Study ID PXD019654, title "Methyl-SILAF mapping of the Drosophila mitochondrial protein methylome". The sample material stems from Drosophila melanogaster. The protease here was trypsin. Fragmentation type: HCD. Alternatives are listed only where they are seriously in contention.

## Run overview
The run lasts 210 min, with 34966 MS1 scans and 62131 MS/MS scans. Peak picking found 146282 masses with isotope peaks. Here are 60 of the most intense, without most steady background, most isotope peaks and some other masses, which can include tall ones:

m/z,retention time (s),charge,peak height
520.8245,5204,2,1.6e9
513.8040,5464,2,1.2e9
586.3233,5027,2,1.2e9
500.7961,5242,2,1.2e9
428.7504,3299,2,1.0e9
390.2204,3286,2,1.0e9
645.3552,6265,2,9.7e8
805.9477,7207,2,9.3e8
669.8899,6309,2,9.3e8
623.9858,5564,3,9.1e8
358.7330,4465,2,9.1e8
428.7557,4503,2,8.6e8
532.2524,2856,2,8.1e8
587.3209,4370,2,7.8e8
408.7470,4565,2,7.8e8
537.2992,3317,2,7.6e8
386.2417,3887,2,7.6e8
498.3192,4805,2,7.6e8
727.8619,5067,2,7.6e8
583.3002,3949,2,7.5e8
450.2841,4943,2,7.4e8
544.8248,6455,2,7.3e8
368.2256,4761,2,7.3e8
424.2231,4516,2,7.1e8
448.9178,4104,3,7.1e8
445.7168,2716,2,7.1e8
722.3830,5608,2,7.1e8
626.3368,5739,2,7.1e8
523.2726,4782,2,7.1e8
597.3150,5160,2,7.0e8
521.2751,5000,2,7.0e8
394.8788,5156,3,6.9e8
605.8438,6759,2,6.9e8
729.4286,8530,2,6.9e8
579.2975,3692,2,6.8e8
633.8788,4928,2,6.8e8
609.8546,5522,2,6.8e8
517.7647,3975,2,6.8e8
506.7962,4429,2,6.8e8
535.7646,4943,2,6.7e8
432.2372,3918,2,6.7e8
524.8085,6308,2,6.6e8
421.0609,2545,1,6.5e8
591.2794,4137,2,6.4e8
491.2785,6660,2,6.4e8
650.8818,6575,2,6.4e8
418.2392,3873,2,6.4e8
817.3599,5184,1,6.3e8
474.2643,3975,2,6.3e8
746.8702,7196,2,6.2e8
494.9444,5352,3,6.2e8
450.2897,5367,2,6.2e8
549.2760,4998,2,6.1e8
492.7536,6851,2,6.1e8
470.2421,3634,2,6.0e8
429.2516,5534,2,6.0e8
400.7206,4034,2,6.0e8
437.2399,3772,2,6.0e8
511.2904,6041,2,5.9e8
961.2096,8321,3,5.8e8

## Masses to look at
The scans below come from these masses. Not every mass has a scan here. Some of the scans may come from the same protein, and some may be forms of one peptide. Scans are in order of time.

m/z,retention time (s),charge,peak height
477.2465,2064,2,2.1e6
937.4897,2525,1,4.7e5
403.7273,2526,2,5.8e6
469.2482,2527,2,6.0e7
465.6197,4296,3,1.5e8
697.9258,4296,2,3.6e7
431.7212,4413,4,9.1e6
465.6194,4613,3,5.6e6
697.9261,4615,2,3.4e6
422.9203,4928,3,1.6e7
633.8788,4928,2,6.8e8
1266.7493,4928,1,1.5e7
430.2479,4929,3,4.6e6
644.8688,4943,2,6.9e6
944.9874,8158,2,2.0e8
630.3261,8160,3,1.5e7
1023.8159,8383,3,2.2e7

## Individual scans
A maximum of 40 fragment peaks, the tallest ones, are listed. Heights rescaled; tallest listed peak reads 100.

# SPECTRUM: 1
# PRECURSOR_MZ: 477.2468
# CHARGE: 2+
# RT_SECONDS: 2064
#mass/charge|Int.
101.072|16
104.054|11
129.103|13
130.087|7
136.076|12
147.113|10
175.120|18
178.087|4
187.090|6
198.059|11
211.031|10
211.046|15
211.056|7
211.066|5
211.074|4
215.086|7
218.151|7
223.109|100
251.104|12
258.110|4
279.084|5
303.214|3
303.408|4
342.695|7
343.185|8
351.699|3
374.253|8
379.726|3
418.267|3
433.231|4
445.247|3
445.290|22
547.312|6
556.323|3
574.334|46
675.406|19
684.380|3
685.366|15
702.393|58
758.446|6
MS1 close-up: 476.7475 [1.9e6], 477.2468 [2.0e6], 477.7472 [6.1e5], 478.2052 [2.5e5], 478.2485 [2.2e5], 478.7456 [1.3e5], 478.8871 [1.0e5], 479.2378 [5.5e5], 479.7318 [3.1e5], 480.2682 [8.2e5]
Potential peptides: {"M[+15.9949]MKETVAK": "toss-up, 60%", "MM[+15.9949]KETVAK": "long shot, 30%"}
From: Short/branched chain specific acyl-CoA dehydrogenase, mitochondrial (GH07925p, Q9VVU1)
What each peak is, taking the likeliest candidate: 147.113 is y1 +K; 218.151 is y2 +A; 418.267 is y4 +TV; 547.312 is y5 +E; 675.406 is y6 +K; 279.084 is b2 +M[+15.9949]M; 129.103 is y1-H2O; 130.087 is y1-NH3; 215.086 is b2-CH4SO; 445.247 is prec-CH4SO++; 104.054 is immonium M
Probably co-isolated: SYQEAAKR (2+), giving 175.120 is y1; 251.104 is b2; 303.214 is y2; 374.253 is y3; 445.290 is y4; 574.334 is y5; 702.393 is y6

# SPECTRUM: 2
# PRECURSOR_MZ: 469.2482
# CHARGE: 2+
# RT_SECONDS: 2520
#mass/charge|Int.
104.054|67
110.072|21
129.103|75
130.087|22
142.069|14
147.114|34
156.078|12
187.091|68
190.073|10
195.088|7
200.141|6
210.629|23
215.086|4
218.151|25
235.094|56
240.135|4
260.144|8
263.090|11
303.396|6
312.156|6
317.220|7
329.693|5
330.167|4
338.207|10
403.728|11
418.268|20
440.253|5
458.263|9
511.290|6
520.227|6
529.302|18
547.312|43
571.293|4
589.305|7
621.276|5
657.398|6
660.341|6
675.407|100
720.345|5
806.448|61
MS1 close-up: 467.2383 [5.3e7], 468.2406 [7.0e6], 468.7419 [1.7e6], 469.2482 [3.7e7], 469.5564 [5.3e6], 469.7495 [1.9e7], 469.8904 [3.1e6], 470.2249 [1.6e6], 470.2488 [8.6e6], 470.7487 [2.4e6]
Potential peptides: {"MMKETVAK": "near certain, 99%"}
From: Short/branched chain specific acyl-CoA dehydrogenase, mitochondrial (GH07925p, Q9VVU1)
What each peak is: 147.114 is y1 +K; 218.151 is y2 +A; 317.220 is y3 +V; 418.268 is y4 +T; 547.312 is y5 +E; 675.407 is y6 +K; 338.207 is y6++; 806.448 is y7 +M; 403.728 is y7++; 263.090 is b2 +MM; 520.227 is b4 +KE; 621.276 is b5 +T; 720.345 is b6 +V; 129.103 is y1-H2O; 130.087 is y1-NH3; 200.141 is y2-H2O; 529.302 is y5-H2O; 657.398 is y6-H2O; 329.693 is y6-NH3++; 235.094 is a2; 260.144 is int MK; 312.156 is int ETV-H2O; 330.167 is int ETV; 458.263 is int KETV; 104.054 is immonium M

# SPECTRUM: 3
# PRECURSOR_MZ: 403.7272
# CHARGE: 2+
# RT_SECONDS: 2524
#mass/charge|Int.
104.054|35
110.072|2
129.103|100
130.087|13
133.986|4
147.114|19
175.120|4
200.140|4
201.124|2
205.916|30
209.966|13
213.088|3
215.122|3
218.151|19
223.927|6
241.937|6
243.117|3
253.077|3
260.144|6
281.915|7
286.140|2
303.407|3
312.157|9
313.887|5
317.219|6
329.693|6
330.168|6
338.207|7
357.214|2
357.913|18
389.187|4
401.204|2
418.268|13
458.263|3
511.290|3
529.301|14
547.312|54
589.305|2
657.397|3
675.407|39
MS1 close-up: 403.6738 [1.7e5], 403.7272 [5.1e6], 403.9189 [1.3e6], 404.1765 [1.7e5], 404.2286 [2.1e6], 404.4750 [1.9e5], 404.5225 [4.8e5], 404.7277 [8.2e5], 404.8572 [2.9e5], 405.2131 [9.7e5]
Relative to scan 2, this peptide measures about 131.04 Da lighter. The two peak together, so the shorter may have broken off the longer in the ion source. Shared peaks include scan 2's y1, y2, y3, y4, y5, y6 and y6++. Shifted by that mass: scan 2's b4 to 389.187 (b3 here), b6 to 589.305 (b5 here).
Potential peptides: {"MKETVAK": "near certain, 99%"}
From: Short/branched chain specific acyl-CoA dehydrogenase, mitochondrial (GH07925p, Q9VVU1)
What each peak is: 147.114 is y1 +K; 218.151 is y2 +A; 317.219 is y3 +V; 418.268 is y4 +T; 547.312 is y5 +E; 675.407 is y6 +K; 338.207 is y6++; 260.144 is b2 +MK; 389.187 is b3 +E; 589.305 is b5 +TV; 129.103 is y1-H2O; 130.087 is y1-NH3; 200.140 is y2-H2O; 201.124 is y2-NH3; 529.301 is y5-H2O; 657.397 is y6-H2O; 329.693 is y6-NH3++; 243.117 is b2-NH3; 312.157 is int ETV-H2O; 330.168 is int ETV; 401.204 is int ETVA; 458.263 is int KETV; 104.054 is immonium M

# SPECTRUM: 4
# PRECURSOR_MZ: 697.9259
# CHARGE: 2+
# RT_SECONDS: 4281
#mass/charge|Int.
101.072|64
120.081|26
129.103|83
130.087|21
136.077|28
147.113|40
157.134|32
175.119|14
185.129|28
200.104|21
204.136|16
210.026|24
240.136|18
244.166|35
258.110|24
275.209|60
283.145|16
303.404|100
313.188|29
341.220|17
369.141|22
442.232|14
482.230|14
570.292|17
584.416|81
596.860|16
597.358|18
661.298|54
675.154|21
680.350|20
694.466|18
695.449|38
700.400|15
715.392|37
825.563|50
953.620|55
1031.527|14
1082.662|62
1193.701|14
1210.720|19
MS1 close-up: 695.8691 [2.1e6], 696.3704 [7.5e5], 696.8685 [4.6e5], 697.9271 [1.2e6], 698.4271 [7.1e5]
Potential peptides: {"LAQEQIQPLVKK": "near certain, 99%"}
From: Short/branched chain specific acyl-CoA dehydrogenase, mitochondrial (GH07925p, Q9VVU1)
What each peak is: 147.113 is y1 +K; 275.209 is y2 +K; 584.416 is y5 +PLV; 825.563 is y7 +IQ; 953.620 is y8 +Q; 1082.662 is y9 +E; 1210.720 is y10 +Q; 185.129 is b2 +LA; 313.188 is b3 +Q; 442.232 is b4 +E; 570.292 is b5 +Q; 129.103 is y1-H2O; 130.087 is y1-NH3; 695.449 is y6-NH3; 1193.701 is y10-NH3; 596.860 is y10-H2O++; 157.134 is a2; 200.104 is int AQ; 258.110 is int QE; 101.072 is immonium Q; 597.358 is y10-H2O++ 13C

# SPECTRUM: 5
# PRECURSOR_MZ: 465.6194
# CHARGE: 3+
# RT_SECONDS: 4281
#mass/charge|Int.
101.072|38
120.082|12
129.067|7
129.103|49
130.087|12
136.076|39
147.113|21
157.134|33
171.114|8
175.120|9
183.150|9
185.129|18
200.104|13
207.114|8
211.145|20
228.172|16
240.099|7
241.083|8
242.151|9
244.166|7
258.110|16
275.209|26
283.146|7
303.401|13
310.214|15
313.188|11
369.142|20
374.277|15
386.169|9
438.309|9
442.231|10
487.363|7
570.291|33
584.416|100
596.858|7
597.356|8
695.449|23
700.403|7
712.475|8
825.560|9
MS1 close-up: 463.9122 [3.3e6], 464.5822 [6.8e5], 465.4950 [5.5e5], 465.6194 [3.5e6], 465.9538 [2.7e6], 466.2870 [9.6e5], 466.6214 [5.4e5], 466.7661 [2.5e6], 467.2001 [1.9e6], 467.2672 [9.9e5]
Same neutral mass as scan 4, at another charge and at about the same time. Recurring here: scan 4's b2, b3, b4, b5, y1, y2, y5 and y7.
Potential peptides: {"LAQEQIQPLVKK": "near certain, 99%"}
From: Short/branched chain specific acyl-CoA dehydrogenase, mitochondrial (GH07925p, Q9VVU1)
What each peak is: 147.113 is y1 +K; 275.209 is y2 +K; 374.277 is y3 +V; 487.363 is y4 +L; 584.416 is y5 +P; 712.475 is y6 +Q; 825.560 is y7 +I; 185.129 is b2 +LA; 313.188 is b3 +Q; 442.231 is b4 +E; 570.291 is b5 +Q; 129.103 is y1-H2O; 130.087 is y1-NH3; 695.449 is y6-NH3; 596.858 is y10-H2O++; 597.356 is y10-NH3++; 157.134 is a2; 183.150 is int PL-CO; 200.104 is int AQ; 211.145 is int PL; 228.172 is int VK; 240.099 is int QE-H2O; 242.151 is int QI; 258.110 is int QE; 310.214 is int PLV; 386.169 is int QEQ; 438.309 is int PLVK; 101.072 is immonium Q

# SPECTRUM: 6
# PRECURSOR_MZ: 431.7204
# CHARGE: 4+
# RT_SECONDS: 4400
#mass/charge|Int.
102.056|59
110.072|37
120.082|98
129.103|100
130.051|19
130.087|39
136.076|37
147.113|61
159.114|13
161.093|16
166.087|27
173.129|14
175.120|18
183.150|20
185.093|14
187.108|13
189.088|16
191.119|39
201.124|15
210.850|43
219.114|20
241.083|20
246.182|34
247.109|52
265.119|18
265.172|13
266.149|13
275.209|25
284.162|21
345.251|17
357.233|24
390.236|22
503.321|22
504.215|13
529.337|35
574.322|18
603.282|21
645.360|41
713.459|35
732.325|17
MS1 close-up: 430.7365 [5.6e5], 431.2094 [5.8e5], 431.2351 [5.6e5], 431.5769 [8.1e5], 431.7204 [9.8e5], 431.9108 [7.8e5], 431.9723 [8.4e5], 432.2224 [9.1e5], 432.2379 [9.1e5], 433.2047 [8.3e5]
Potential peptides: {"KM[+15.9949]DFEHKFDPSVVK with an M+1 precursor": "likely, 65%"}
From: Short/branched chain specific acyl-CoA dehydrogenase, mitochondrial (GH07925p, Q9VVU1), if the peptide is right
What each peak is: 147.113 is y1 +K; 246.182 is y2 +V; 345.251 is y3 +V; 173.129 is y3++; 529.337 is y5 +PS; 265.172 is y5++; 129.103 is y1-H2O; 130.087 is y1-NH3; 603.282 is b5-CH4SO; 266.149 is int PSV-H2O; 284.162 is int PSV; 102.056 is immonium E; 110.072 is immonium H; 120.082 is immonium F

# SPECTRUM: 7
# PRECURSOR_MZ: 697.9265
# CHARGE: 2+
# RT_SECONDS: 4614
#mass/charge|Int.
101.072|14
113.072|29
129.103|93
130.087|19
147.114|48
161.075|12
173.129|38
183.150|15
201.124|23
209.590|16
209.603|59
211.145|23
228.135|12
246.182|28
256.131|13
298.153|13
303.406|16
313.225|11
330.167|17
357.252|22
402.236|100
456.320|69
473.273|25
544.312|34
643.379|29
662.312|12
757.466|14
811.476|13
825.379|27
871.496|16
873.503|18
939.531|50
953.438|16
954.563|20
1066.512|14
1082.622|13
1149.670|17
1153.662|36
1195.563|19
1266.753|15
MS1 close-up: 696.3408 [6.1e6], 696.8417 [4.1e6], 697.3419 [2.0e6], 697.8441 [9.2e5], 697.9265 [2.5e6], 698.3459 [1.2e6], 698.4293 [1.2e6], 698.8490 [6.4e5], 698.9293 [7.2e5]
Potential peptides: {"KLAQEQIQPLVK": "near certain, 99%"}
From: Short/branched chain specific acyl-CoA dehydrogenase, mitochondrial (GH07925p, Q9VVU1)
What each peak is: 147.114 is y1 +K; 246.182 is y2 +V; 456.320 is y4 +PL; 954.563 is y8; 1082.622 is y9 +Q; 1153.662 is y10 +A; 1266.753 is y11 +L; 313.225 is b3 +KLA; 811.476 is b7; 939.531 is b8 +Q; 1149.670 is b10 +PL; 129.103 is y1-H2O; 130.087 is y1-NH3; 101.072 is immonium Q

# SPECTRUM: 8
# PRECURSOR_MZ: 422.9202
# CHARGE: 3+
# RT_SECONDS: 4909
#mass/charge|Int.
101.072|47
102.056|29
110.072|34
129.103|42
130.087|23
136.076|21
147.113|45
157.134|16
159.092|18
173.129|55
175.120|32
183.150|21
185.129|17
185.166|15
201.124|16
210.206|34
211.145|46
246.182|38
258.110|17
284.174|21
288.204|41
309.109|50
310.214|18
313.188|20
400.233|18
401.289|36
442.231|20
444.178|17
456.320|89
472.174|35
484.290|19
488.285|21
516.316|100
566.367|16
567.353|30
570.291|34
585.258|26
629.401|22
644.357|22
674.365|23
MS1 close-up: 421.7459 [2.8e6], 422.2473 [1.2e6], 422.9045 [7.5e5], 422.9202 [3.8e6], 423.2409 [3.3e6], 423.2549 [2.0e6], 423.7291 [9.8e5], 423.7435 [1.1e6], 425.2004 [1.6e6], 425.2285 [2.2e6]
Relative to scan 5, the neutral mass is about 128.10 Da lighter. Shared peaks include that scan's b2, b3, b4, b5 and y1. Shifted by that mass: scan 5's y3 to 246.182 (y2 here), y5 to 456.320 (y4 here).
Potential peptides: {"LAQEQIQPLVK": "near certain, 99%"}
From: Short/branched chain specific acyl-CoA dehydrogenase, mitochondrial (GH07925p, Q9VVU1)
What each peak is: 147.113 is y1 +K; 246.182 is y2 +V; 456.320 is y4 +PL; 185.129 is b2 +LA; 313.188 is b3 +Q; 442.231 is b4 +E; 570.291 is b5 +Q; 129.103 is y1-H2O; 130.087 is y1-NH3; 567.353 is y5-NH3; 157.134 is a2; 310.214 is int PLV; 101.072 is immonium Q; 102.056 is immonium E

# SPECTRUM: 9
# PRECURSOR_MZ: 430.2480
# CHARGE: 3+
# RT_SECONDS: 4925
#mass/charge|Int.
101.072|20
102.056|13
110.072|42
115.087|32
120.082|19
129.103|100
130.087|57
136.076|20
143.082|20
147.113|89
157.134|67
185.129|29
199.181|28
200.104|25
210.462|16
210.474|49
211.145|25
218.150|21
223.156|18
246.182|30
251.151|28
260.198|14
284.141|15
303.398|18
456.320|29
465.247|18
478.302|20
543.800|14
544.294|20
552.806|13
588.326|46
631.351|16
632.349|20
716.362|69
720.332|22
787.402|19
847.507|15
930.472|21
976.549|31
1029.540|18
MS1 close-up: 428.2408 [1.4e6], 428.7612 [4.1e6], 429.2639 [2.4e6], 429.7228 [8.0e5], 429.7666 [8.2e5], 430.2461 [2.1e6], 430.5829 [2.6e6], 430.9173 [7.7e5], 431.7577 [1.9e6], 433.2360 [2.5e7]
Relative to scan 8, the neutral mass is about 21.98 Da heavier. Recurring here: scan 8's b2, y1, y2 and y4.
Potential peptides: {"LAQEQIQPLVK, carrying a sodium ion in place of a proton (+21.982 Da) at an undetermined site": "very likely, 90%"}
From: Short/branched chain specific acyl-CoA dehydrogenase, mitochondrial (GH07925p, Q9VVU1)
What each peak is: 147.113 is y1 +K; 246.182 is y2 +V; 456.320 is y4 +PL; 976.549 is y8; 552.806 is y9++ +Q; 588.326 is y10++ +A; 185.129 is b2 +LA; 930.472 is b8; 129.103 is y1-H2O; 130.087 is y1-NH3; 543.800 is y9-H2O++; 544.294 is y9-NH3++; 157.134 is a2; 101.072 is immonium Q

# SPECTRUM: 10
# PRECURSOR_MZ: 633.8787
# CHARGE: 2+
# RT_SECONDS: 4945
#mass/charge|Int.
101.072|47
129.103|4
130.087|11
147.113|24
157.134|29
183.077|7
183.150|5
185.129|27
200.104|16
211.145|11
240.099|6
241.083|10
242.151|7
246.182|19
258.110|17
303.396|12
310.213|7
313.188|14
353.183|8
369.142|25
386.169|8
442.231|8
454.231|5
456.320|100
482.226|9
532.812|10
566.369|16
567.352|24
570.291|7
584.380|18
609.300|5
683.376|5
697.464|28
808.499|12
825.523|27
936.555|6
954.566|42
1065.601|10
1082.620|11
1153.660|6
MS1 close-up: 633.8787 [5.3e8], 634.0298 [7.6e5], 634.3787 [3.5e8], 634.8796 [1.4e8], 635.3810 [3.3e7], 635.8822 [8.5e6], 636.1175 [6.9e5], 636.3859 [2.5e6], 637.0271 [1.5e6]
The same neutral mass as scan 8, at another charge. Recurring here: that scan's b2, b3, b4, b5, y1, y2 and y4.
Potential peptides: {"LAQEQIQPLVK": "near certain, 99%"}
From: Short/branched chain specific acyl-CoA dehydrogenase, mitochondrial (GH07925p, Q9VVU1)
What each peak is: 147.113 is y1 +K; 246.182 is y2 +V; 456.320 is y4 +PL; 584.380 is y5 +Q; 697.464 is y6 +I; 825.523 is y7 +Q; 954.566 is y8 +E; 1082.620 is y9 +Q; 1153.660 is y10 +A; 185.129 is b2 +LA; 313.188 is b3 +Q; 442.231 is b4 +E; 570.291 is b5 +Q; 683.376 is b6 +I; 129.103 is y1-H2O; 130.087 is y1-NH3; 567.352 is y5-NH3; 808.499 is y7-NH3; 936.555 is y8-H2O; 1065.601 is y9-NH3; 532.812 is y9-H2O++; 157.134 is a2; 183.150 is int PL-CO; 200.104 is int AQ; 211.145 is int PL; 240.099 is int QE-H2O; 242.151 is int QI; 258.110 is int QE; 310.213 is int PLV; 386.169 is int QEQ; 101.072 is immonium Q

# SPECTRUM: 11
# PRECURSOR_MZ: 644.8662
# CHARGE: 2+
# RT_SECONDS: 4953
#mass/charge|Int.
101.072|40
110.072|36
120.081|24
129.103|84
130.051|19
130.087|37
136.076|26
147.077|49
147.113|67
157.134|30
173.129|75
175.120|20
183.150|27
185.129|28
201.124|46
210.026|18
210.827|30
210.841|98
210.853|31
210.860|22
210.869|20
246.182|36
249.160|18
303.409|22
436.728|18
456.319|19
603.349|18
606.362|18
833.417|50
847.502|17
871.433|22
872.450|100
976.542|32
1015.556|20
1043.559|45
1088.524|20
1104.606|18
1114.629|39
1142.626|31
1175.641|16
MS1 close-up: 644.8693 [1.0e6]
Same neutral mass and time as scan 9, whose b2, y2, y4 and y8 recur. So it is probably the same peptide, though this scan can't settle it alone.
Potential peptides: not identified

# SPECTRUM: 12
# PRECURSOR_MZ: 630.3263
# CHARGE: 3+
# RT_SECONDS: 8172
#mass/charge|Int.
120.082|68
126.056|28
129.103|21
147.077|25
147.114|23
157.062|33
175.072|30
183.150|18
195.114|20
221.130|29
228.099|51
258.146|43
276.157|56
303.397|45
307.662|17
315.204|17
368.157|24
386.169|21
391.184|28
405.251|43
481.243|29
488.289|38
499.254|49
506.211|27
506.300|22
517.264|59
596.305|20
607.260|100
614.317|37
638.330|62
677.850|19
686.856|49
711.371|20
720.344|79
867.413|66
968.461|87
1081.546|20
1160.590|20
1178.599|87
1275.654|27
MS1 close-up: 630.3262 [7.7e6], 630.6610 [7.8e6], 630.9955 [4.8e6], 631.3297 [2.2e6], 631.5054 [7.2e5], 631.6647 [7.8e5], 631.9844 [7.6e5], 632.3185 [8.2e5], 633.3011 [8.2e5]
Potential peptides: {"SSATGLPPPLTFLTDDEK": "near certain, 99%"}
From: Short/branched chain specific acyl-CoA dehydrogenase, mitochondrial (GH07925p, Q9VVU1)
What each peak is: 147.114 is y1 +K; 276.157 is y2 +E; 391.184 is y3 +D; 506.211 is y4 +D; 607.260 is y5 +T; 720.344 is y6 +L; 867.413 is y7 +F; 968.461 is y8 +T; 1081.546 is y9 +L; 1178.599 is y10 +P; 1275.654 is y11 +P; 638.330 is y11++; 686.856 is y12++ +P; 175.072 is b2 +SS; 517.264 is b6; 614.317 is b7 +P; 711.371 is b8 +P; 129.103 is y1-H2O; 258.146 is y2-H2O; 1160.590 is y10-H2O; 677.850 is y12-H2O++; 157.062 is b2-H2O; 228.099 is b3-H2O; 386.169 is b5-H2O; 499.254 is b6-H2O; 596.305 is b7-H2O; 147.077 is a2; 195.114 is int PP; 405.251 is int LPPP; 506.300 is int PPPLT; 120.082 is immonium F

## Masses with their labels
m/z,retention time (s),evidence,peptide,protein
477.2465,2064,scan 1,M[+15.9949]MKETVAK (site uncertain),"Short/branched chain specific acyl-CoA dehydrogenase, mitochondrial (Q9VVU1)"
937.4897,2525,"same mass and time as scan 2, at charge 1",MMKETVAK,"Short/branched chain specific acyl-CoA dehydrogenase, mitochondrial (Q9VVU1)"
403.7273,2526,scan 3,MKETVAK,"Short/branched chain specific acyl-CoA dehydrogenase, mitochondrial (Q9VVU1)"
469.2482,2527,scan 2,MMKETVAK,"Short/branched chain specific acyl-CoA dehydrogenase, mitochondrial (Q9VVU1)"
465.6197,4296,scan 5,LAQEQIQPLVKK,"Short/branched chain specific acyl-CoA dehydrogenase, mitochondrial (Q9VVU1)"
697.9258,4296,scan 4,LAQEQIQPLVKK,"Short/branched chain specific acyl-CoA dehydrogenase, mitochondrial (Q9VVU1)"
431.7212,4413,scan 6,KM[+15.9949]DFEHKFDPSVVK with an M+1 precursor (uncertain),"Short/branched chain specific acyl-CoA dehydrogenase, mitochondrial (Q9VVU1), if the peptide is right"
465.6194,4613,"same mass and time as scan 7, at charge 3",KLAQEQIQPLVK,"Short/branched chain specific acyl-CoA dehydrogenase, mitochondrial (Q9VVU1)"
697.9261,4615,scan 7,KLAQEQIQPLVK,"Short/branched chain specific acyl-CoA dehydrogenase, mitochondrial (Q9VVU1)"
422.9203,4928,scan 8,LAQEQIQPLVK,"Short/branched chain specific acyl-CoA dehydrogenase, mitochondrial (Q9VVU1)"
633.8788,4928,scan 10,LAQEQIQPLVK,"Short/branched chain specific acyl-CoA dehydrogenase, mitochondrial (Q9VVU1)"
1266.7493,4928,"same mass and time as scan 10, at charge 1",LAQEQIQPLVK,"Short/branched chain specific acyl-CoA dehydrogenase, mitochondrial (Q9VVU1)"
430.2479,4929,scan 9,LAQEQIQPLVK with a sodium ion in place of a proton (+21.982 Da) (unlocalised),"Short/branched chain specific acyl-CoA dehydrogenase, mitochondrial (Q9VVU1)"
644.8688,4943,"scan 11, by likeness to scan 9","LAQEQIQPLVK plus a sodium ion in place of a proton (+21.982 Da), site not determined","Short/branched chain specific acyl-CoA dehydrogenase, mitochondrial (Q9VVU1)"
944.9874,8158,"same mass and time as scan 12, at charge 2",SSATGLPPPLTFLTDDEK,"Short/branched chain specific acyl-CoA dehydrogenase, mitochondrial (Q9VVU1)"
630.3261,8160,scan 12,SSATGLPPPLTFLTDDEK,"Short/branched chain specific acyl-CoA dehydrogenase, mitochondrial (Q9VVU1)"
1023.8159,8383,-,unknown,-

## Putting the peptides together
- Scans 1, 2, 3, 4, 5, 7, 8, 9, 10 and 12: 6 peptides of Short/branched chain specific acyl-CoA dehydrogenase, mitochondrial (GH07925p, Q9VVU1). These scans cover residues 25-62 of its 414 residues. Scan 6 may belong here too.